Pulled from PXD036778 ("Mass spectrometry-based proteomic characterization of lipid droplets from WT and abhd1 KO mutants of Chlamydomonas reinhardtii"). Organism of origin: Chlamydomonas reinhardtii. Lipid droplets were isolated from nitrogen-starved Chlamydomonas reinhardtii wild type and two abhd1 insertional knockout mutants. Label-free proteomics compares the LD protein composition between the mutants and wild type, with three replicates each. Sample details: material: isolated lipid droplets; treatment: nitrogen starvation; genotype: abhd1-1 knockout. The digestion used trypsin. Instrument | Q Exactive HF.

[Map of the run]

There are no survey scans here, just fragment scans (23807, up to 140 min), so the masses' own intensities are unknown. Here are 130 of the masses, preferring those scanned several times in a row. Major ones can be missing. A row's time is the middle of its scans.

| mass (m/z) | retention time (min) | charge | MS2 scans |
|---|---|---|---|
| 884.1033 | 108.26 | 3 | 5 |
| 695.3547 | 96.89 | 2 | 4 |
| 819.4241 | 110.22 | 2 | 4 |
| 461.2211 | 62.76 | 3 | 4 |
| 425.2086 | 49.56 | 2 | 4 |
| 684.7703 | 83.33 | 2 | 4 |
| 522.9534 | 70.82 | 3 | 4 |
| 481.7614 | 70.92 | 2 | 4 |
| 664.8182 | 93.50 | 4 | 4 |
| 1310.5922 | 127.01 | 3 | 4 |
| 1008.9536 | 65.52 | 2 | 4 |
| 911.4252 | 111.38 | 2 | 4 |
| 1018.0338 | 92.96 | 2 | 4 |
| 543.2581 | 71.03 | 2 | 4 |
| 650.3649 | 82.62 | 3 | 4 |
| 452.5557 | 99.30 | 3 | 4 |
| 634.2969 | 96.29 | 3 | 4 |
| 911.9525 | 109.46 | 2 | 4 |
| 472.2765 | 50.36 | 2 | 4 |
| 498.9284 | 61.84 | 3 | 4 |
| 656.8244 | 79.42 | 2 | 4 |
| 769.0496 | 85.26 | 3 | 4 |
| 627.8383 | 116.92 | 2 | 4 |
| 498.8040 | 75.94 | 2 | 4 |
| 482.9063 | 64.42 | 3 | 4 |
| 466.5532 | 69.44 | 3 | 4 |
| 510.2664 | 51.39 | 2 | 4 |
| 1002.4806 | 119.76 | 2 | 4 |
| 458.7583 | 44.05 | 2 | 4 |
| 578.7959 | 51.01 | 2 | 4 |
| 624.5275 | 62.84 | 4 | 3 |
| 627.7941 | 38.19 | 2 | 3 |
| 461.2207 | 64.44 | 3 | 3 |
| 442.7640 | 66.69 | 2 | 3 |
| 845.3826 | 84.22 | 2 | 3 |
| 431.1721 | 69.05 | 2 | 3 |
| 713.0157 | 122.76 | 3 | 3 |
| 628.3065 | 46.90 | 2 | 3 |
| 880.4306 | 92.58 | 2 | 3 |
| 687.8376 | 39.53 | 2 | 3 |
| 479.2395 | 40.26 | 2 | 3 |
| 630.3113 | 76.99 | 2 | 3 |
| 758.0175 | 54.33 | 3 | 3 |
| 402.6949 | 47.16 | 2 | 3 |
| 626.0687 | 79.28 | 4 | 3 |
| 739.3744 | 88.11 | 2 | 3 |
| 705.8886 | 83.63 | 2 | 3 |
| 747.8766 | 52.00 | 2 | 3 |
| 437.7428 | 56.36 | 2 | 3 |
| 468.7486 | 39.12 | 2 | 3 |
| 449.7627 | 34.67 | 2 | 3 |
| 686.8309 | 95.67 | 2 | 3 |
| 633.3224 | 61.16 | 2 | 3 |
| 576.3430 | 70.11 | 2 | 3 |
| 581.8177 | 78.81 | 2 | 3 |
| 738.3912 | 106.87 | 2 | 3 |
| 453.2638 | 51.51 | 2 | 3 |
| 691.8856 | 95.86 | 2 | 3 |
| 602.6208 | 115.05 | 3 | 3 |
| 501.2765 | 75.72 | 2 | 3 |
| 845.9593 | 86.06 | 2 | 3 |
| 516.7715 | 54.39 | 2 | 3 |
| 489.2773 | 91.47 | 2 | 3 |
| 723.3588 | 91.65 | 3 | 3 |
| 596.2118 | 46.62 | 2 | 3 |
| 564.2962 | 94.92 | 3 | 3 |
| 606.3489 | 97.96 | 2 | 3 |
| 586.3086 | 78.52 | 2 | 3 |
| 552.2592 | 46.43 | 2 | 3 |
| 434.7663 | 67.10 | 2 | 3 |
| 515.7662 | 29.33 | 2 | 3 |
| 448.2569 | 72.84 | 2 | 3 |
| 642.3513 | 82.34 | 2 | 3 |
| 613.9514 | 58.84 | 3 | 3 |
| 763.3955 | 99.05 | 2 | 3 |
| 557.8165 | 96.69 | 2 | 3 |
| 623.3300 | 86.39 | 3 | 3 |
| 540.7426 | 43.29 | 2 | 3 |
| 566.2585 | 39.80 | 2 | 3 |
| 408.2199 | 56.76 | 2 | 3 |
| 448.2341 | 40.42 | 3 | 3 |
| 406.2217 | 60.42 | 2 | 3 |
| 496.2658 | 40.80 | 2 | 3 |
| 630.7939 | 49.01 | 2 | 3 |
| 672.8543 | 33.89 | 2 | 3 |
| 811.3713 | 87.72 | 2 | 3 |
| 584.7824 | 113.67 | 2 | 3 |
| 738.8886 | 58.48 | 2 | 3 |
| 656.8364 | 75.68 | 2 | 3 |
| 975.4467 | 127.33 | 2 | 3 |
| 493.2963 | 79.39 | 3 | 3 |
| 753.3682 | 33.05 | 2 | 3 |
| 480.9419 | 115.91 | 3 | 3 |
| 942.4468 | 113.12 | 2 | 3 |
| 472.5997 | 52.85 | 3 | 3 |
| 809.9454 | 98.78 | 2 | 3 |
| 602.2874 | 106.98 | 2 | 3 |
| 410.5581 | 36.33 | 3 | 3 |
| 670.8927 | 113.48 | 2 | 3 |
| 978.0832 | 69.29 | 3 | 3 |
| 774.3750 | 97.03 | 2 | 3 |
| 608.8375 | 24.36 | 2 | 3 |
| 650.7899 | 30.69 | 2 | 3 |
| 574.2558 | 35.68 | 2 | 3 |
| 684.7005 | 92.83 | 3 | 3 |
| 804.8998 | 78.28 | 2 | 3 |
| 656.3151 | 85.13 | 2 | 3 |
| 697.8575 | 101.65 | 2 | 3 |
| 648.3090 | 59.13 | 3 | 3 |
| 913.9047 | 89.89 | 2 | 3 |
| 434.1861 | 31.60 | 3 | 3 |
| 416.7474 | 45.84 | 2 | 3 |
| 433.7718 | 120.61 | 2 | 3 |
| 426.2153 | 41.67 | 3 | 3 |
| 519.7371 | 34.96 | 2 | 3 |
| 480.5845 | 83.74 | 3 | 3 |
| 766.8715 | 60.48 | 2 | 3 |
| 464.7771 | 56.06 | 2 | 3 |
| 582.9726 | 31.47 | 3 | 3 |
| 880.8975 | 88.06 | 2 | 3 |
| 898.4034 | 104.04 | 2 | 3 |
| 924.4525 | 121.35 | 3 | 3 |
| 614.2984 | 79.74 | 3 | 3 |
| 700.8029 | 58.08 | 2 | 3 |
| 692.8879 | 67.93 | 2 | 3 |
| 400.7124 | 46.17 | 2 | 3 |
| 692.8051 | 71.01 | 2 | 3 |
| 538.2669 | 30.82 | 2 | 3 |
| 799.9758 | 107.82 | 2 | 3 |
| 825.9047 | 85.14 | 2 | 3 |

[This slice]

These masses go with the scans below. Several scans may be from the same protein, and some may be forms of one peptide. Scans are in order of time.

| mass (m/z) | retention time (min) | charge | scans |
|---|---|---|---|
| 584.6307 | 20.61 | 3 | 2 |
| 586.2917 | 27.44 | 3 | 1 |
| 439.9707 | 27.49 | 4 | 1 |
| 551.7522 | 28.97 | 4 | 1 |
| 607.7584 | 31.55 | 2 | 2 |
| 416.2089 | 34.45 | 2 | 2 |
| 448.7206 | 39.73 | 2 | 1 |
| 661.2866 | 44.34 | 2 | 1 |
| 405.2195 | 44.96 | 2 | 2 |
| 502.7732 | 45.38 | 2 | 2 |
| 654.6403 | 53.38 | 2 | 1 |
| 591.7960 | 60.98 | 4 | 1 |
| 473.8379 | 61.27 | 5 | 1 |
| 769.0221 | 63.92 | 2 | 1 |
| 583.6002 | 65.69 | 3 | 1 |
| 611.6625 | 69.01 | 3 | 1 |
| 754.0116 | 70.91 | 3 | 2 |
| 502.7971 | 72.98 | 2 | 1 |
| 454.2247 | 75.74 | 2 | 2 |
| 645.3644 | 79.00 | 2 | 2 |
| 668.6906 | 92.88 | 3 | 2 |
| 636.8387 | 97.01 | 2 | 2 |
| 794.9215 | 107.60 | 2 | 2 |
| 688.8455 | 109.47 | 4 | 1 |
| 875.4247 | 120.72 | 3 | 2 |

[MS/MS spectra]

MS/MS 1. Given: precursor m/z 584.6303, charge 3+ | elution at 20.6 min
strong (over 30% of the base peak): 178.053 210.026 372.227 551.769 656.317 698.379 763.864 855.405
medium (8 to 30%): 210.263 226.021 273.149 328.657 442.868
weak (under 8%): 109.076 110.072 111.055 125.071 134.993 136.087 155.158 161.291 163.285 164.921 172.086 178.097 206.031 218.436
Explained peaks:
ion	m/z
y4	372.227
y8	698.379
b8	656.317
b8++	328.657
b11 +AGA	855.405
Top candidate: RGDGAAGAAGAQAPASAPAGK
P(correct): 60%
Other candidates: something else, 40%

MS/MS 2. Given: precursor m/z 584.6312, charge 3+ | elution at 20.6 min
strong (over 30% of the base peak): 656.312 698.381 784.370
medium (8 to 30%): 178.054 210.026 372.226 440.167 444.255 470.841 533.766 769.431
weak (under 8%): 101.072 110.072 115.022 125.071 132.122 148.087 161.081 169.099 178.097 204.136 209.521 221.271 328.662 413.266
Explained peaks:
ion	m/z
y2 +GK	204.136
y4 +PA	372.226
y8	698.381
y9 +A	769.431
b8	656.312
b8++	328.662
b10 +AG	784.370
int AP	169.099
imm Q	101.072
Top candidate: RGDGAAGAAGAQAPASAPAGK
P(correct): 90%

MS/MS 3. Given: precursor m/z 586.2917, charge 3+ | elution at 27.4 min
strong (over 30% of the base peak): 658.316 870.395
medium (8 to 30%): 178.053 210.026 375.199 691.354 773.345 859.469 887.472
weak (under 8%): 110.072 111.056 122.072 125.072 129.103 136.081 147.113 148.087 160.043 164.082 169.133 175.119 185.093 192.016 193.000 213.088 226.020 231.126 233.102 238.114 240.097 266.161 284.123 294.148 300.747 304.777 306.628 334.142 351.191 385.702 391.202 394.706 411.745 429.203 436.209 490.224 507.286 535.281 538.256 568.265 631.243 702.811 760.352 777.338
Explained peaks:
ion	m/z
y1 +R	175.119
y3 +AE	375.199
y4 +D	490.224
y6 +AP	658.316
y7 +D	773.345
y8 +P	870.395
b2 +KH	266.161
b7	691.354
b8++ +P	394.706
b9 +V	887.472
b2-NH3++	125.072
b8-H2O++	385.702
int SP	185.093
int PD	213.088
int PDA	284.123
imm H	110.072
Top candidate: KHSPPSGPVPDAPDAER
P(correct): 99%

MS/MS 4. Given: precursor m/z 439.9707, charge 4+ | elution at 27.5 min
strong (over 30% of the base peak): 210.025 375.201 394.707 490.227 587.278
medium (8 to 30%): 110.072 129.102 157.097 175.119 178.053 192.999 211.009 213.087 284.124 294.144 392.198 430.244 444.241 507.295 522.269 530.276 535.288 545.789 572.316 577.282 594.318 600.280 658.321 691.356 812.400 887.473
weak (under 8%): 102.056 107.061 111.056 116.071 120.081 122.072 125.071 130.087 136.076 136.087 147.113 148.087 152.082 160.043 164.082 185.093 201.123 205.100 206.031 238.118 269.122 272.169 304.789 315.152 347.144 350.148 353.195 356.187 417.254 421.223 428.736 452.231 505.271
The same neutral mass as scan 3, in a different charge state and at about the same time. Shared peaks include that scan's b7, b8++, b9, y1, y3, y4 and y6.
Explained peaks:
ion	m/z
y1 +R	175.119
y3 +AE	375.201
y4 +D	490.227
y5 +P	587.278
y5++	294.144
y6 +A	658.321
b3 +KHS	353.195
b7	691.356
b8++ +P	394.707
b9 +V	887.473
b9++	444.241
b2-NH3++	125.071
b5-NH3	530.276
b12-NH3++	577.282
int SP-CO	157.097
int SP	185.093
int PD	213.087
int PDA	284.124
int PPSGPV	535.288
imm E	102.056
imm H	110.072
Top candidate: KHSPPSGPVPDAPDAER
P(correct): 99%

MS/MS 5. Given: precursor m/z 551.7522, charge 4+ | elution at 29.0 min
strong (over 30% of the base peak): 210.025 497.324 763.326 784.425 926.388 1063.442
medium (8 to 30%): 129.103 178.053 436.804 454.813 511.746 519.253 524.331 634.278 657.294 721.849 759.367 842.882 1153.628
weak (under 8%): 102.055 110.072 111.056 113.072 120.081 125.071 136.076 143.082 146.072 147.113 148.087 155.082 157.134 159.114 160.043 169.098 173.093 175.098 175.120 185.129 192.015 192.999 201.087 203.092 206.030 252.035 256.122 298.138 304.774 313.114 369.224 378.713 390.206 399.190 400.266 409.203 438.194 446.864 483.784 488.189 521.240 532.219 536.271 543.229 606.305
Explained peaks:
ion	m/z
y1 +R	175.120
y3 +NT	390.206
y4 +E	519.253
y5 +D	634.278
y7 +YE	926.388
y8 +H	1063.442
y8++	532.219
y10++ +HI	657.294
b2 +AA	143.082
b7	763.326
b2-H2O	125.071
int AL-CO	157.134
int AE-CO	173.093
int AL	185.129
int AE	201.087
imm E	102.055
imm H	110.072
imm Y	136.076
Top candidate: AALAEC[Carbamidomethyl]M[Oxidation]KHIHYEDENTR
P(correct): 99%

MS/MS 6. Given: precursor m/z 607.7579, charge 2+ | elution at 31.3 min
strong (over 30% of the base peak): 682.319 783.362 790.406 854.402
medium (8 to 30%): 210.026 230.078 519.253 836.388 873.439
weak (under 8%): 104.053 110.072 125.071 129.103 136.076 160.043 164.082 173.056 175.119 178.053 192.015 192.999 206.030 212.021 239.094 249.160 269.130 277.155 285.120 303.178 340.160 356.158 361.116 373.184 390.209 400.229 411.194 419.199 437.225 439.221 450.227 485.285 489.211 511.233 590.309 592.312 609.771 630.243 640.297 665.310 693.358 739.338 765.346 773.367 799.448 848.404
Explained peaks:
ion	m/z
y1 +R	175.119
y3 +NT	390.209
y4 +E	519.253
y5 +Y	682.319
y6 +T	783.362
y7 +A	854.402
b2 +DG	173.056
b3 +G	230.078
b4 +M	361.116
y3-NH3	373.184
y7-H2O	836.388
imm M	104.053
imm Y	136.076
Top candidate: DGGMATYENTR
P(correct): 99%

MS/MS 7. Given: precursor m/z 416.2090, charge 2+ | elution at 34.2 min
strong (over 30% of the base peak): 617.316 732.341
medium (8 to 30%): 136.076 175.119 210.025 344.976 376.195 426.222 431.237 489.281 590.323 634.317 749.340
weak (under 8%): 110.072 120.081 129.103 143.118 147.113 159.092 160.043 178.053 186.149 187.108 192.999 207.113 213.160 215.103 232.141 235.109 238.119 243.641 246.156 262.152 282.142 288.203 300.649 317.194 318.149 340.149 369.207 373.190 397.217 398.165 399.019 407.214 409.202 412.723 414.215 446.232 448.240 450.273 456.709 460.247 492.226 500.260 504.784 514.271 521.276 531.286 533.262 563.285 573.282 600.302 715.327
Explained peaks:
ion	m/z
y1 +R	175.119
y2 +A	246.156
y3 +A	317.194
y4 +N	431.237
y5 +W	617.316
y6 +D	732.341
b2 +VD	215.103
y5-NH3++	300.649
a2	187.108
a3	373.190
imm W	159.092
Top candidate: VDWNAAR
P(correct): 99%
Looks chimeric with: LGM[Oxidation]PVYAYDAHGHGR/4 at m/z 415.70, with y2 232.141, b3 318.149, y4 426.222, b5 514.271, y6 634.317, y7 749.340

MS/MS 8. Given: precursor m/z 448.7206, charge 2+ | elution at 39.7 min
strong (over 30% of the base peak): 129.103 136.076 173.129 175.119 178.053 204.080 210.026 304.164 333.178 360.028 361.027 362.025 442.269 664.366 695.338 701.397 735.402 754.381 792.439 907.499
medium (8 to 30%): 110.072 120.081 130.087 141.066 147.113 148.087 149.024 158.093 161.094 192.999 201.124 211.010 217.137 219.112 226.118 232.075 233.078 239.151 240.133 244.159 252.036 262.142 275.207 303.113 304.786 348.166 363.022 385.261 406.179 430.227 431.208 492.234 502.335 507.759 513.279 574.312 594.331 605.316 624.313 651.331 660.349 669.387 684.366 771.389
Explained peaks:
ion	m/z
y1 +K	147.113
y2 +D	262.142
y3 +A	333.178
y6 +AFL	664.366
y7 +A	735.402
b2 +C[Carbamidomethyl]A	232.075
b3 +A	303.113
y1-H2O	129.103
y1-NH3	130.087
a2	204.080
imm F	120.081
Top candidate: C[Carbamidomethyl]AAFLADK via the M+1 peak
P(correct): 99%

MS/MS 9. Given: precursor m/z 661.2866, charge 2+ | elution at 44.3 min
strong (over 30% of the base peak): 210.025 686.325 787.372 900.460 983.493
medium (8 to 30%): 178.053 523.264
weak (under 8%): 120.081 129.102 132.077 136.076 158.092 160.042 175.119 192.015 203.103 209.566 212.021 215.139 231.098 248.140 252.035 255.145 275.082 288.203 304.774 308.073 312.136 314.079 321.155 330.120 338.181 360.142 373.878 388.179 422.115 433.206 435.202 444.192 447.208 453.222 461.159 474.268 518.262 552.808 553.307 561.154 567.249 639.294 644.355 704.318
Explained peaks:
ion	m/z
y1 +R	175.119
y2 +Y	338.181
y4 +AN	523.264
y5 +Y	686.325
y6 +T	787.372
y7 +I	900.460
b2 +NC[Carbamidomethyl]	275.082
b3 +M[Oxidation]	422.115
y1-NH3	158.092
y2-NH3	321.155
y3-NH3	435.202
y8-CH4SO	983.493
int IT	215.139
int C[Carbamidomethyl]M[Oxidation]	308.073
imm Y	136.076
Top candidate: NC[Carbamidomethyl]M[Oxidation]ITYANYR
P(correct): 99%

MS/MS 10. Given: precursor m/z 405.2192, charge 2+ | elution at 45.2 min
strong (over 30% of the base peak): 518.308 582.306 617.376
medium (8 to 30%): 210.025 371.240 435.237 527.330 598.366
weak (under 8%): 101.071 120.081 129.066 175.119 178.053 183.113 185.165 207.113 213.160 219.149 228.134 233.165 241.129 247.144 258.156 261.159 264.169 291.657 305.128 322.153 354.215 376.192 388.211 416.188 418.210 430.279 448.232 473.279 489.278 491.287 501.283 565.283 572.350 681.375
Explained peaks:
ion	m/z
y1 +R	175.119
y2 +M[Oxidation]	322.153
y3 +L	435.237
y4 +F	582.306
y4++	291.657
y5 +V	681.375
b2 +GA	129.066
b3 +V	228.134
y2-CH4SO	258.156
y2-NH3	305.128
y3-CH4SO	371.240
y3-NH3	418.210
y4-CH4SO	518.308
y4-NH3	565.283
y5-CH4SO	617.376
a2	101.071
imm F	120.081
Top candidate: GAVFLM[Oxidation]R
P(correct): 99%

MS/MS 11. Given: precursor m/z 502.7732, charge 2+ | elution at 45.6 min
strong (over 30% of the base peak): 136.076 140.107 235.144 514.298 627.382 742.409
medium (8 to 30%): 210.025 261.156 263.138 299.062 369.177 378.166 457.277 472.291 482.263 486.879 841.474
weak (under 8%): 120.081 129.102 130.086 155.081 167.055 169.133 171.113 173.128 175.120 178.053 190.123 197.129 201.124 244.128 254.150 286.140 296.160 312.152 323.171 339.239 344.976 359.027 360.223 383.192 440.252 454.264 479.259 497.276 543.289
Explained peaks:
ion	m/z
y2 +NK	261.156
y3 +V	360.223
y4 +P	457.277
y5 +G	514.298
y6 +I	627.382
y7 +D	742.409
y8 +V	841.474
b2 +YV	263.138
b3 +D	378.166
y1-H2O	129.102
y1-NH3	130.086
y2-NH3	244.128
y4-NH3	440.252
y5-NH3	497.276
a2	235.144
int GP	155.081
int PV-CO	169.133
int IG	171.113
int PV	197.129
int GPV	254.150
int DIG	286.140
int DIGP	383.192
imm Y	136.076
Top candidate: YVDIGPVNK
P(correct): 99%

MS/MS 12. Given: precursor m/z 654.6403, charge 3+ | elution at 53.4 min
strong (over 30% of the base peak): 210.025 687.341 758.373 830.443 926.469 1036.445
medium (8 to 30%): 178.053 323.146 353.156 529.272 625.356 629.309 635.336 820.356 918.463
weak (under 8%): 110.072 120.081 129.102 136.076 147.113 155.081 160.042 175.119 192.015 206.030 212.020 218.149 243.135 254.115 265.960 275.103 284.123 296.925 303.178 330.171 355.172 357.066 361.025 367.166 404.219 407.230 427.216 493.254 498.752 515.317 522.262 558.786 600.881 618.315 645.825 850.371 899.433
Explained peaks:
ion	m/z
y1 +R	175.119
y2 +Q	303.178
y4 +PE	529.272
y6 +GT	687.341
y7 +A	758.373
y9 +PA	926.469
b5	629.309
b8 +EYD	1036.445
int DPA	284.123
imm Y	136.076
Top candidate: GRQTWEYDPAAGTPEQR
P(correct): 90%

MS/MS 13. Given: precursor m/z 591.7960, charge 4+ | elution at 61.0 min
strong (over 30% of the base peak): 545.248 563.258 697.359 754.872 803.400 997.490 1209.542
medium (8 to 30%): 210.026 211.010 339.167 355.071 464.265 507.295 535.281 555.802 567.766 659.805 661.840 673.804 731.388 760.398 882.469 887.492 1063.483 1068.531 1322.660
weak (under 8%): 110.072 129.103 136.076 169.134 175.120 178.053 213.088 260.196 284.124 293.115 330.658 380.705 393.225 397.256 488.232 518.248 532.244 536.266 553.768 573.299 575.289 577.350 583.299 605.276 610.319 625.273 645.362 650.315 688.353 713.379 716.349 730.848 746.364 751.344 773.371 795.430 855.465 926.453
Explained peaks:
ion	m/z
y2 +LK	260.196
y3 +H	397.256
y9++	555.802
y11++ +PD	661.840
y12++ +A	697.359
y13++ +D	754.872
y14++ +P	803.400
b6	563.258
b7++ +P	330.658
y1-H2O	129.103
y12-H2O++	688.353
y13-NH3++	746.364
b6-H2O	545.248
int PD	213.088
int PDA	284.124
int PPSG	339.167
imm H	110.072
Top candidate: HSPPSGPVPDAPDAERVEEHLK
P(correct): 90%

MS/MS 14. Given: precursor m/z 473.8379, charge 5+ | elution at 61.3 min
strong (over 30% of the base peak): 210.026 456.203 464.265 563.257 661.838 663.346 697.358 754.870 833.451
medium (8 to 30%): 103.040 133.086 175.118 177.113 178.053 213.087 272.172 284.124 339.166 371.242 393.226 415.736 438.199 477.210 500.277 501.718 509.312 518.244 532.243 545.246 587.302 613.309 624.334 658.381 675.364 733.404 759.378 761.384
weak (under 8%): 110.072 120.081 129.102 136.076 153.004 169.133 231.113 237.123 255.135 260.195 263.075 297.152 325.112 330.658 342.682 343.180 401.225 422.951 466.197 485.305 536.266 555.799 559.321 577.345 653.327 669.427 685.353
Explained peaks:
ion	m/z
y2 +LK	260.195
y9++	555.799
y10++ +D	613.309
y11++ +P	661.838
y12++ +A	697.358
y13++ +D	754.870
b6	563.257
b7++ +P	330.658
b8 +V	759.378
y1-H2O	129.102
y11-NH3++	653.327
b6-H2O	545.246
int PDA	284.124
int PPSG	339.166
imm H	110.072
Top candidate: HSPPSGPVPDAPDAERVEEHLK via the M+1 peak
P(correct): 90%

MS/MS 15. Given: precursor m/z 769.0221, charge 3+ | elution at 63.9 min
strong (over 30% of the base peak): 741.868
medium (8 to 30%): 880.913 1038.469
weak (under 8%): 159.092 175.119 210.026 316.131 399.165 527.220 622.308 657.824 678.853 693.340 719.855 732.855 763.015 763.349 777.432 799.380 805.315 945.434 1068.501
Explained peaks:
ion	m/z
y1 +R	175.119
y11++	622.308
y12++ +A	657.824
y13++ +A	693.340
y14++ +P	741.868
y15++ +D	799.380
y16++ +Y	880.913
y17++ +E	945.434
y18++ +W	1038.469
y9-NH3	1068.501
y14-H2O++	732.855
b3-NH3	399.165
b4-H2O	527.220
b6-H2O	805.315
parent-H2O+++	763.015
parent-NH3+++	763.349
int WE	316.131
imm W	159.092
Top candidate: QTWEYDPAAGTPEQRAEAER
P(correct): 90%

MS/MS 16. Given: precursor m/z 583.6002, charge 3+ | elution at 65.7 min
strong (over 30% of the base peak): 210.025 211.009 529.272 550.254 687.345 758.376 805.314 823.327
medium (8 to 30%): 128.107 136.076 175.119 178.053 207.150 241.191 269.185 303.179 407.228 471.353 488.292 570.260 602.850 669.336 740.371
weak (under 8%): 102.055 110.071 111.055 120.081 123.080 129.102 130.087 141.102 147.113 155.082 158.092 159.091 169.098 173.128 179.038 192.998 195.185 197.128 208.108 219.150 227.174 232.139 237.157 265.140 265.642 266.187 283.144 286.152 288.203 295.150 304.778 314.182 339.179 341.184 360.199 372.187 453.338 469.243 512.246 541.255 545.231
Compared with scan 12, the neutral mass is about 213.12 Da lighter. Shared peaks include that scan's y1, y2, y4, y6 and y7. Moved by the same mass: that scan's b8 to 823.327 (b6 here).
Explained peaks:
ion	m/z
y1 +R	175.119
y2 +Q	303.179
y4 +PE	529.272
y4++	265.140
y6 +GT	687.345
y7 +A	758.376
b4	545.231
b6 +YD	823.327
y1-NH3	158.092
y2-NH3	286.152
y4-NH3	512.246
y6-H2O	669.336
y7-H2O	740.371
b6-H2O	805.314
int PA-CO	141.102
int PA	169.098
imm E	102.055
imm Y	136.076
imm W	159.091
Top candidate: QTWEYDPAAGTPEQR
P(correct): 99%

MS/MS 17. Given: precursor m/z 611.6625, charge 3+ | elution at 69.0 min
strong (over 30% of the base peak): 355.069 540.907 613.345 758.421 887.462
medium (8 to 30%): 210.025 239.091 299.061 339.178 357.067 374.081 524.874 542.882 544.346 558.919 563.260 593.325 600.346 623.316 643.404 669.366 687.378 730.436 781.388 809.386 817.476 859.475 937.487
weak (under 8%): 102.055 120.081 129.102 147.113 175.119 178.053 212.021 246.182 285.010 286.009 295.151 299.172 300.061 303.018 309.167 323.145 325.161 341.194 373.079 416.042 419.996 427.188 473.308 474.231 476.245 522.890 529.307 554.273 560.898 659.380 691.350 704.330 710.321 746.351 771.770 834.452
Explained peaks:
ion	m/z
y1 +K	147.113
y2 +V	246.182
y4 +NL	473.308
y5 +A	544.346
y6 +V	643.404
y7 +S	730.436
y8 +S	817.476
b5	529.307
b6 +A	600.346
b7 +S	687.378
b8 +A	758.421
b9 +E	887.462
y1-H2O	129.102
b7-H2O	669.366
a7	659.380
int ANL	299.172
imm E	102.055
Top candidate: LRTSAASAEESSVANLVK
P(correct): 99%

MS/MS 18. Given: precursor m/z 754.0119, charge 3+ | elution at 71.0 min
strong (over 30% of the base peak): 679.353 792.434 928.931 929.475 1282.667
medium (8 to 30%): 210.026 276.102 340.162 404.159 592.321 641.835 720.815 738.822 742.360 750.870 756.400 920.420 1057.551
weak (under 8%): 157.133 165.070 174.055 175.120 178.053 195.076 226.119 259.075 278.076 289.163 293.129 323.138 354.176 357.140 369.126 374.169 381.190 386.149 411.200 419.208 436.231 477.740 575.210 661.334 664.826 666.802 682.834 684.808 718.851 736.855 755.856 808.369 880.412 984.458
Explained peaks:
ion	m/z
y1 +R	175.120
y2 +N	289.163
y3 +F	436.231
y5 +GV	592.321
y6 +S	679.353
y7 +I	792.434
y9 +QH	1057.551
y11 +PQ	1282.667
y11++	641.835
y12++ +W[Dioxidation]	750.870
y15++ +SGD	880.412
y16++ +P	928.931
b2 +M[Oxidation]Q	276.102
b3 +Q	404.159
y3-NH3	419.208
y6-H2O	661.334
y12-NH3++	742.360
y16-NH3++	920.420
y17-NH3++	984.458
b2-NH3	259.075
b3-CH4SO	340.162
b3-H2O	386.149
int QP	226.119
int QQP	354.176
int PSGD	357.140
int PSGDW[Dioxidation]	575.210
Top candidate: M[Oxidation]QQPSGDW[Dioxidation]PQQHISGVFNR
P(correct): 90%

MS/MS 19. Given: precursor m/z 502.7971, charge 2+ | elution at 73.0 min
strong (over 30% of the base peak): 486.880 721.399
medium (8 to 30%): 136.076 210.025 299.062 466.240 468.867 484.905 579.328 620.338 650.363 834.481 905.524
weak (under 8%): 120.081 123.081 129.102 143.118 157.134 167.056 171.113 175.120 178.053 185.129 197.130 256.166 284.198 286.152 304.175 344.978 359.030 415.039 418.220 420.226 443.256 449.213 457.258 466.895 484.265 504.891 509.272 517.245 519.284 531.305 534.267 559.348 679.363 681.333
Explained peaks:
ion	m/z
y1 +R	175.120
y3 +YQ	466.240
y4 +L	579.328
y5 +A	650.363
y6 +A	721.399
y7 +L	834.481
y8 +A	905.524
b2 +VA	171.113
b3 +L	284.198
y2-NH3	286.152
y3-NH3	449.213
a2	143.118
int AL-CO	157.134
int AL	185.129
int ALA	256.166
imm Y	136.076
Top candidate: VALAALYQR
P(correct): 99%

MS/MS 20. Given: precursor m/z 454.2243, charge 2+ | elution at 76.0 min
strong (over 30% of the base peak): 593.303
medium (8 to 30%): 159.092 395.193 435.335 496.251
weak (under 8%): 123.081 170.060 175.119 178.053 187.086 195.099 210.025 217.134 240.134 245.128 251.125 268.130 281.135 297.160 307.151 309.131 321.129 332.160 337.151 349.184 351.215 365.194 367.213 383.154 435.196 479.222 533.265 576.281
Explained peaks:
ion	m/z
y1 +R	175.119
y3 +SS	349.184
y4 +F	496.251
y5 +P	593.303
y5++	297.160
y2-NH3	245.128
y3-NH3	332.160
y4-NH3	479.222
y5-NH3	576.281
imm W	159.092
Top candidate: GAWPFSSR
P(correct): 98%

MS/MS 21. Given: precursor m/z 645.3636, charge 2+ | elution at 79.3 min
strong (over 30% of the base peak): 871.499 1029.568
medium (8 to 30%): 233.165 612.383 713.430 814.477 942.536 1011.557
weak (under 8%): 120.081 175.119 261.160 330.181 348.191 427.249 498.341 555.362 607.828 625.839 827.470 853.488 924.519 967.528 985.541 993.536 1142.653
Explained peaks:
ion	m/z
y1 +R	175.119
y4 +PLL	498.341
y5 +G	555.362
y6 +G	612.383
y7 +T	713.430
y8 +T	814.477
y9 +G	871.499
y10 +A	942.536
y11 +S	1029.568
y12 +I	1142.653
b2 +FI	261.160
b3 +S	348.191
y9-H2O	853.488
y9-H2O++	427.249
y10-H2O	924.519
y11-H2O	1011.557
b3-H2O	330.181
a2	233.165
imm F	120.081
Top candidate: FISAGTTGGPLLR
P(correct): 99%

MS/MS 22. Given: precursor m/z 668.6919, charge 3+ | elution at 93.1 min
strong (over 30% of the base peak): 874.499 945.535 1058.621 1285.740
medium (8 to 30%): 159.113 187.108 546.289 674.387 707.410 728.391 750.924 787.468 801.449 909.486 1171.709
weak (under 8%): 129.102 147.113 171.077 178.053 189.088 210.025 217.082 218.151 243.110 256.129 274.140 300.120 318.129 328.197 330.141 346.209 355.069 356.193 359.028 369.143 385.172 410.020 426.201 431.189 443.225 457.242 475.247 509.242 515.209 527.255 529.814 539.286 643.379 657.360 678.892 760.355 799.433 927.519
Explained peaks:
ion	m/z
y1 +K	147.113
y2 +A	218.151
y3 +Q	346.209
y4 +E	475.247
y5 +A	546.289
y6 +K	674.387
y7 +L	787.468
y8 +S	874.499
y9 +A	945.535
y10 +L	1058.621
y10++	529.814
y11 +L	1171.709
y12 +N	1285.740
y12++	643.379
y13++ +A	678.892
y14++ +G	707.410
y15++ +S	750.924
y16++ +T	801.449
y18++ +SE	909.486
b2 +SV	187.108
b3 +S	274.140
y1-H2O	129.102
y3-H2O	328.197
y4-H2O	457.242
y6-NH3	657.360
y9-H2O	927.519
b3-H2O	256.129
b4-H2O	385.172
a2	159.113
int TS-H2O	171.077
int TS	189.088
int SE	217.082
int GAN	243.110
int SET-H2O	300.120
int SET	318.129
int SGAN	330.141
int GANL	356.193
Top candidate: SVSETSGANLLASLKAEQAK
P(correct): 99%

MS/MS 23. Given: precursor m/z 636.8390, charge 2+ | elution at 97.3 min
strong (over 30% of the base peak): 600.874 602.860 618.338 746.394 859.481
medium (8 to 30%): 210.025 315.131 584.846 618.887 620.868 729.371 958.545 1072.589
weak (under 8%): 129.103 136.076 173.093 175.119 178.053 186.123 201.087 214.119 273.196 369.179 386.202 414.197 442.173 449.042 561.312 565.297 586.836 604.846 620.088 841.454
Explained peaks:
ion	m/z
y1 +R	175.119
y4 +SWL	561.312
y5 +G	618.338
y6 +Q	746.394
y7 +L	859.481
y8 +V	958.545
y9 +N	1072.589
b2 +AE	201.087
b3 +N	315.131
b4 +V	414.197
y6-NH3	729.371
a2	173.093
a4	386.202
int NV-CO	186.123
int NV	214.119
Top candidate: AENVLQGSWLR
P(correct): 99%

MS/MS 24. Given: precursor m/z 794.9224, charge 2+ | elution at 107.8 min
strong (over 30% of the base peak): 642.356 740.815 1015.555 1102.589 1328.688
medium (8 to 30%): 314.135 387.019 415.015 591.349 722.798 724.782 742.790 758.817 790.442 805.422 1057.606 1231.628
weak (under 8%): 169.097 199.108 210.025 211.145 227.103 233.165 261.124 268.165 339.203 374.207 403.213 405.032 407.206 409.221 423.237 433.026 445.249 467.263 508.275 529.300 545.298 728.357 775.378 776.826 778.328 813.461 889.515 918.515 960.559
Explained peaks:
ion	m/z
y5	545.298
y6 +P	642.356
y7 +Y	805.422
y7++	403.213
y8 +L	918.515
y9 +P	1015.555
y9++	508.275
y10 +S	1102.589
y11 +E	1231.628
y12 +P	1328.688
a2	233.165
int PE-CO	199.108
int LP	211.145
int PE	227.103
int YP	261.124
int PES	314.135
int PLY	374.207
Top candidate: FLPESPLYPEVAAR
P(correct): 99%

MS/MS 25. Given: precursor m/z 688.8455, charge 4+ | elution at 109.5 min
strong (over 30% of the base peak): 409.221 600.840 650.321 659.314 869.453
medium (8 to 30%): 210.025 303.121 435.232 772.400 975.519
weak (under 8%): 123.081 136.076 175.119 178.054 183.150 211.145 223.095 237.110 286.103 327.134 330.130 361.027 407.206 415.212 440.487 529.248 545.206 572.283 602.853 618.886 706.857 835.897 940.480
Explained peaks:
ion	m/z
y1 +R	175.119
y4 +AYY	572.283
y5 +S	659.314
y6 +L	772.400
y7 +P	869.453
y7++	435.232
b11++	650.321
b12++ +I	706.857
b14++ +EE	835.897
int PL-CO	183.150
int PL	211.145
int YY	327.134
int EEA	330.130
imm Y	136.076
Top candidate: KAHEYVEQSQVIEEAAAPLSAYYR
P(correct): 90%

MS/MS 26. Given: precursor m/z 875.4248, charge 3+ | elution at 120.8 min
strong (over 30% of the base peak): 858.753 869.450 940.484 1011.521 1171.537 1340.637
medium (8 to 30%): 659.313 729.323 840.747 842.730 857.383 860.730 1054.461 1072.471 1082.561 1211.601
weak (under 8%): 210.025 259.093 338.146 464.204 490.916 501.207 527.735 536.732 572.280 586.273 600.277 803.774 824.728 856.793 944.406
Relative to scan 25, this peptide measures about 128.10 Da lighter. Shared peaks include that scan's y4, y5 and y7. Moved by the same mass, divided by the ion's charge: scan 25's b11++ to 586.273 (b10++ here).
Explained peaks:
ion	m/z
y4	572.280
y5 +S	659.313
y7 +PL	869.450
y8 +A	940.484
y9 +A	1011.521
y10 +A	1082.561
y11 +E	1211.601
y12 +E	1340.637
b3 +AHE	338.146
b4 +Y	501.207
b5 +V	600.277
b6 +E	729.323
b7 +Q	857.383
b8 +S	944.406
b9 +Q	1072.471
b9++	536.732
b10 +V	1171.537
b10++	586.273
b9-H2O	1054.461
b9-H2O++	527.735
int EE	259.093
Top candidate: AHEYVEQSQVIEEAAAPLSAYYR
P(correct): 99%

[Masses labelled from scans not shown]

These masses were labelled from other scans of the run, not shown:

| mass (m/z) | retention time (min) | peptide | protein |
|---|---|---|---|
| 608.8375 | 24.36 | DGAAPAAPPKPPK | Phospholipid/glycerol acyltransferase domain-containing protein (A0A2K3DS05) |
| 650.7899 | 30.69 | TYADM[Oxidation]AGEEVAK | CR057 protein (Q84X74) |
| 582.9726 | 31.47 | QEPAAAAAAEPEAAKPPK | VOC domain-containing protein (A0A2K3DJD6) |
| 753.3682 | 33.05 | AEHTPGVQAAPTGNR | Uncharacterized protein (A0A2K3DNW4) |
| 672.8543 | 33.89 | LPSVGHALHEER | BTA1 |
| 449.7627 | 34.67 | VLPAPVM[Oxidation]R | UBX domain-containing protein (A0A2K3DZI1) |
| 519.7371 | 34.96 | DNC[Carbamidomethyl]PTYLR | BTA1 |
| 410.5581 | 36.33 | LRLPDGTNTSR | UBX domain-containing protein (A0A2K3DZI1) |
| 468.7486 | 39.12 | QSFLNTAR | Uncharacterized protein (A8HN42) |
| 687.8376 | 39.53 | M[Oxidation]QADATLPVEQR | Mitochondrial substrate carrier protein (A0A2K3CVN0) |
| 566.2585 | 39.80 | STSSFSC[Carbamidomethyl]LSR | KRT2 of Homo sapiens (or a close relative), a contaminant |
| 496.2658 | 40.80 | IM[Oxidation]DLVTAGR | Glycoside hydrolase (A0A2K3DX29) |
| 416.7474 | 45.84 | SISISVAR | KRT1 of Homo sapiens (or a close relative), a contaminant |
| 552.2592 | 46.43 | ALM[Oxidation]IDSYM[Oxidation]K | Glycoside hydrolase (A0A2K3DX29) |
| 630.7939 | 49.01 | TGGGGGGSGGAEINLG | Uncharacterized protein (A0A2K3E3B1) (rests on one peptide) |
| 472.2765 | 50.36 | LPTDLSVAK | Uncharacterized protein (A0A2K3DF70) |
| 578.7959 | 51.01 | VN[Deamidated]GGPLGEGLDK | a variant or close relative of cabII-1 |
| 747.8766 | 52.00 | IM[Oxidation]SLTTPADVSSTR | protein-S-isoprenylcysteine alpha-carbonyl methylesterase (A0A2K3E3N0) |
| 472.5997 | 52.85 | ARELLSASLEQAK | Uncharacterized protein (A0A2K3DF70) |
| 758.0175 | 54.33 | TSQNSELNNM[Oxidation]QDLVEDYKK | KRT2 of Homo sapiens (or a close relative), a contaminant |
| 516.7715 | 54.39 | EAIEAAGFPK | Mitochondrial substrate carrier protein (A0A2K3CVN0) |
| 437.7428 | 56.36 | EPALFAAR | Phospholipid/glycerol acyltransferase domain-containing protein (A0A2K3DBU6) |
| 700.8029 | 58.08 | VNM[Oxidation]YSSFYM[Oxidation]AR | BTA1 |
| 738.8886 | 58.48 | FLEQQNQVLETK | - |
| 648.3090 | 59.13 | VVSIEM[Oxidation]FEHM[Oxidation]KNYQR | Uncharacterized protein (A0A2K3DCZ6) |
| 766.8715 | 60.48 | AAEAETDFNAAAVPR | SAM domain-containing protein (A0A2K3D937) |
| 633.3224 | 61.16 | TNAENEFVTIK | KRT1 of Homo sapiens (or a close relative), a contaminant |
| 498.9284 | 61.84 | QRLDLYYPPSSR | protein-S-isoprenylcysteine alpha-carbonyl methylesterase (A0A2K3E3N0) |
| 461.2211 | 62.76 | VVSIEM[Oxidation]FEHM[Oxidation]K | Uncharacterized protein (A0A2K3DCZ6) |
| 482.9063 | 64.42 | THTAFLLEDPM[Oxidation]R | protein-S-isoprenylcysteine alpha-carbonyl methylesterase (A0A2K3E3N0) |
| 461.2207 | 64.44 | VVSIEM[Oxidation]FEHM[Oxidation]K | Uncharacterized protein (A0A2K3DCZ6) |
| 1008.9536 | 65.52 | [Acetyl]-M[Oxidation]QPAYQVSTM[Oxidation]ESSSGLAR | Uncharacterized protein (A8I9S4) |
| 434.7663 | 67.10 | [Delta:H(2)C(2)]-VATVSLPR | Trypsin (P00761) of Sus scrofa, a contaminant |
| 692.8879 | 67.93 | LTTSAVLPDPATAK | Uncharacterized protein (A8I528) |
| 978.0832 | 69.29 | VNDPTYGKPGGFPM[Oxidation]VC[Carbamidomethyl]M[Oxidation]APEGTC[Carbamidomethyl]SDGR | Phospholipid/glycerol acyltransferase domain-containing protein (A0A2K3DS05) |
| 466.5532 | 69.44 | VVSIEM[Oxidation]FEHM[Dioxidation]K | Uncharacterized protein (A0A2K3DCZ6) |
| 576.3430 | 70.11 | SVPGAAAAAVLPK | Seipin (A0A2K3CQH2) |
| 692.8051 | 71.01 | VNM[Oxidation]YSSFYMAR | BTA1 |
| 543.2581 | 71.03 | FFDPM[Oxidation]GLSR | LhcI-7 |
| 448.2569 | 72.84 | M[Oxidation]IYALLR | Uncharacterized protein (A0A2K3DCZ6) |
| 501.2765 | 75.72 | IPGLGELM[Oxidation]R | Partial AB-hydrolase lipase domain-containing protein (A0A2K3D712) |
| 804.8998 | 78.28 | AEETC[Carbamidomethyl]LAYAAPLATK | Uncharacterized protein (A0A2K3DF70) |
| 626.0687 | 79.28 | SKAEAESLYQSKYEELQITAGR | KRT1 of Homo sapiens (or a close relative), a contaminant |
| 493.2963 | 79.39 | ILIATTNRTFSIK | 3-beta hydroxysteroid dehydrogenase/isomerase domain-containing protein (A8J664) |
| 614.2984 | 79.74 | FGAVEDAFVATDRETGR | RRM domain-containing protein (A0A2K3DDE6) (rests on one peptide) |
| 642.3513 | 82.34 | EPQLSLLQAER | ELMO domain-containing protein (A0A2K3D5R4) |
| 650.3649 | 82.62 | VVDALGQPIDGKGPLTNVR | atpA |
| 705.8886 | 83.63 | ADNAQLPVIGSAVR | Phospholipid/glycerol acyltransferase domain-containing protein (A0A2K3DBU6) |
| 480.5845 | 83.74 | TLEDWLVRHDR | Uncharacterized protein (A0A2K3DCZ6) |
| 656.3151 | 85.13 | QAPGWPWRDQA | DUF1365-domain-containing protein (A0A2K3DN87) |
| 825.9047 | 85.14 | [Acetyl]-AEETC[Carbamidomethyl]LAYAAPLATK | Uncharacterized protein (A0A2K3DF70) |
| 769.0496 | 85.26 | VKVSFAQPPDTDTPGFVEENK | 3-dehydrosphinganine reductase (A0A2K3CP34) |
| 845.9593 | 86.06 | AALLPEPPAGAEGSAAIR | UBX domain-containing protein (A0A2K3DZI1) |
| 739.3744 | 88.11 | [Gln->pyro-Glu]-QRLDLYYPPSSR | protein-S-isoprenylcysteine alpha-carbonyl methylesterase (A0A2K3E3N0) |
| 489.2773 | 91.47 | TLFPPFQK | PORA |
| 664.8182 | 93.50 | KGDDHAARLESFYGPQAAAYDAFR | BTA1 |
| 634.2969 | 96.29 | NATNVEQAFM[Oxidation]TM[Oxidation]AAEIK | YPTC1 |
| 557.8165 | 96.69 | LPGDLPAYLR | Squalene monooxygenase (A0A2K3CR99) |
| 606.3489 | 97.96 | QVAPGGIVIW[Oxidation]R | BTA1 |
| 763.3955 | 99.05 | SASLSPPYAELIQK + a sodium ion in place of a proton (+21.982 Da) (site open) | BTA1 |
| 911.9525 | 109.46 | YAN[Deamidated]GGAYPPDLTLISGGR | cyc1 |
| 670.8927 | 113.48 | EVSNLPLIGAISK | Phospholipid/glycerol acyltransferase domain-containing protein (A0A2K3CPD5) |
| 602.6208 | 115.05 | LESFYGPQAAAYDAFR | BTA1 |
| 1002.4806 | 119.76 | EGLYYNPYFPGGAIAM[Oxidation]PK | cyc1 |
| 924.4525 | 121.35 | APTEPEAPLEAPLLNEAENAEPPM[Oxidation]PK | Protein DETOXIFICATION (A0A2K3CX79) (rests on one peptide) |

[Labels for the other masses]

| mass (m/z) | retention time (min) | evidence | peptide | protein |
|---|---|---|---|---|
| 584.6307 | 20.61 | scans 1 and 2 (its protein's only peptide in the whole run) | RGDGAAGAAGAQAPASAPAGK | Uncharacterized protein (A0A2K3DJK4) (rests on one peptide) |
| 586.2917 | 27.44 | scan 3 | KHSPPSGPVPDAPDAER | Terpene cyclase/mutase family member (A0A2K3E5J2) |
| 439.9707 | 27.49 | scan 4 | KHSPPSGPVPDAPDAER | Terpene cyclase/mutase family member (A0A2K3E5J2) |
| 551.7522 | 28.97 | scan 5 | AALAEC[Carbamidomethyl]M[Oxidation]KHIHYEDENTR | Terpene cyclase/mutase family member (A0A2K3E5J2) |
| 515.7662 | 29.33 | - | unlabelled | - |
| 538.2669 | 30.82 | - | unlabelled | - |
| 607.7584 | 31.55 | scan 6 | DGGMATYENTR | Terpene cyclase/mutase family member (A0A2K3E5J2) |
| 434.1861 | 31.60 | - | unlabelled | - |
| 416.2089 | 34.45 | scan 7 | VDWNAAR | Terpene cyclase/mutase family member (A0A2K3E5J2) |
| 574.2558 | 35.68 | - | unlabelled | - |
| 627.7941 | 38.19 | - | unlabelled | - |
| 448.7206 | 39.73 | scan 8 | C[Carbamidomethyl]AAFLADK via the M+1 peak | Terpene cyclase/mutase family member (A0A2K3E5J2) |
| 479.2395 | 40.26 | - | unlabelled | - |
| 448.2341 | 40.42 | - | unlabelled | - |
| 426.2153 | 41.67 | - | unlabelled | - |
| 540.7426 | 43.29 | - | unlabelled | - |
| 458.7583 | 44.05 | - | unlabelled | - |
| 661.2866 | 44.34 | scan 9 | NC[Carbamidomethyl]M[Oxidation]ITYANYR | Terpene cyclase/mutase family member (A0A2K3E5J2) |
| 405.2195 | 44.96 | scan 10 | GAVFLM[Oxidation]R | Terpene cyclase/mutase family member (A0A2K3E5J2) |
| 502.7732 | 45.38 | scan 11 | YVDIGPVNK | Terpene cyclase/mutase family member (A0A2K3E5J2) |
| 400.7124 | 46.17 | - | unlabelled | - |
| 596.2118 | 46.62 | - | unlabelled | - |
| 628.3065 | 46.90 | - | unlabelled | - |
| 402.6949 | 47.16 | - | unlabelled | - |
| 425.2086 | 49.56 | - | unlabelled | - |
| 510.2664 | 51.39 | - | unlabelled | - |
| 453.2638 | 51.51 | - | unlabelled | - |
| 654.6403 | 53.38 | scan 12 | GRQTWEYDPAAGTPEQR | Terpene cyclase/mutase family member (A0A2K3E5J2) |
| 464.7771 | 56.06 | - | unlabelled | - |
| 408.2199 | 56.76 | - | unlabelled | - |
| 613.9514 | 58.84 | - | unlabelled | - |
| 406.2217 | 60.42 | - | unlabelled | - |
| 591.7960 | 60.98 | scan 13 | HSPPSGPVPDAPDAERVEEHLK | Terpene cyclase/mutase family member (A0A2K3E5J2) |
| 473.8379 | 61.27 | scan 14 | HSPPSGPVPDAPDAERVEEHLK via the M+1 peak | Terpene cyclase/mutase family member (A0A2K3E5J2) |
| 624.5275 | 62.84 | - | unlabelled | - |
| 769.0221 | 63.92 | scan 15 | QTWEYDPAAGTPEQRAEAER | Terpene cyclase/mutase family member (A0A2K3E5J2) |
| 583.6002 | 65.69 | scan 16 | QTWEYDPAAGTPEQR | Terpene cyclase/mutase family member (A0A2K3E5J2) |
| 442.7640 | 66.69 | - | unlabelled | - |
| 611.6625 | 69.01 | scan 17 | LRTSAASAEESSVANLVK | Uncharacterized protein (A0A2K3E0I6) |
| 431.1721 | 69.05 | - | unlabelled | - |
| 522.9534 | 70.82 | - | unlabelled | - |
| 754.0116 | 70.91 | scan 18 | M[Oxidation]QQPSGDW[Dioxidation]PQQHISGVFNR | Terpene cyclase/mutase family member (A0A2K3E5J2) |
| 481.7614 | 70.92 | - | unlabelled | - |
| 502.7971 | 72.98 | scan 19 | VALAALYQR | Uncharacterized protein (A8ITR3) |
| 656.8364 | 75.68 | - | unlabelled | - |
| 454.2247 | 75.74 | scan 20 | GAWPFSSR | Terpene cyclase/mutase family member (A0A2K3E5J2) |
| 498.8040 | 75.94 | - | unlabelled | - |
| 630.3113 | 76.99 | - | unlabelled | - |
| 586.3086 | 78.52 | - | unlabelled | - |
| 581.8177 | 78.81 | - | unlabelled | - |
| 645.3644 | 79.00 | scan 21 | FISAGTTGGPLLR | Terpene cyclase/mutase family member (A0A2K3E5J2) |
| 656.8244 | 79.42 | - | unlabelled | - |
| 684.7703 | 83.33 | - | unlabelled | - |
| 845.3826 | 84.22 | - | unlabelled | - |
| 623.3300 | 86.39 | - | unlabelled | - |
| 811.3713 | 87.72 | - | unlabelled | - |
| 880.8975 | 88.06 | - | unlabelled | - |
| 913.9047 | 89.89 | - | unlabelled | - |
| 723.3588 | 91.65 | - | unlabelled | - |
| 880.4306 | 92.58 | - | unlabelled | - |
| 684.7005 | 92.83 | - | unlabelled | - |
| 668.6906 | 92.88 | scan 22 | SVSETSGANLLASLKAEQAK | Uncharacterized protein (A0A2K3E0I6) |
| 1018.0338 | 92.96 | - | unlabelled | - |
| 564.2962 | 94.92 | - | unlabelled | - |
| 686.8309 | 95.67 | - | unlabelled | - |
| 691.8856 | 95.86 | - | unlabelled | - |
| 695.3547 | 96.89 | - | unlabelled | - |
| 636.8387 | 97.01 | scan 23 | AENVLQGSWLR | Terpene cyclase/mutase family member (A0A2K3E5J2) |
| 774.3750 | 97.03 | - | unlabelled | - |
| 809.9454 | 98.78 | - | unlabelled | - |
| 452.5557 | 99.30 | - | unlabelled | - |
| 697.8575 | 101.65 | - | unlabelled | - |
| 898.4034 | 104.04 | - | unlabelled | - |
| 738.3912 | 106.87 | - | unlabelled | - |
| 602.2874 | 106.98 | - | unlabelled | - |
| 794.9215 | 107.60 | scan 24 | FLPESPLYPEVAAR | Uncharacterized protein (A8ITR3) |
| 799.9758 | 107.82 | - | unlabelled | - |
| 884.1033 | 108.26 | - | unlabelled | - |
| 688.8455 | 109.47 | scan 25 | KAHEYVEQSQVIEEAAAPLSAYYR | Terpene cyclase/mutase family member (A0A2K3E5J2) |
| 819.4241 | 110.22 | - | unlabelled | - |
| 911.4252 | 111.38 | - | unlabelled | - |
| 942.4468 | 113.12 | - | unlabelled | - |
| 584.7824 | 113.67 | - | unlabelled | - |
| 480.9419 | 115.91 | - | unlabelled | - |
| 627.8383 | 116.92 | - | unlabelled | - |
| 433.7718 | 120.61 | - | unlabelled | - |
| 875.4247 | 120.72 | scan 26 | AHEYVEQSQVIEEAAAPLSAYYR | Terpene cyclase/mutase family member (A0A2K3E5J2) |
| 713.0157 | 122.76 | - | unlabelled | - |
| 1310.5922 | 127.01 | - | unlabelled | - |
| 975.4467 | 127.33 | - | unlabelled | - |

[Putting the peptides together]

- Scans 3, 4, 5, 6, 7, 8, 9, 10, 11, 12, 13, 14, 15, 16, 18, 20, 21, 23, 25 and 26: 18 peptides of Terpene cyclase/mutase family member (CHLRE_01g011100v5, A0A2K3E5J2). These scans cover residues 4-16, 23-44, 76-98, 299-305, 331-341, 343-369, 439-462, 467-474, 537-547, 652-659 and 713-748 of its 774 residues.
- Scans 17 and 22: 2 peptides of Uncharacterized protein (CHLRE_02g079800v5, A0A2K3E0I6). These scans cover residues 19-56 of its 150 residues.
- Scans 19 and 24: 2 peptides of Uncharacterized protein (CHLRE_07g340850v5, A8ITR3). These scans cover residues 545-558 and 585-593 of its 643 residues.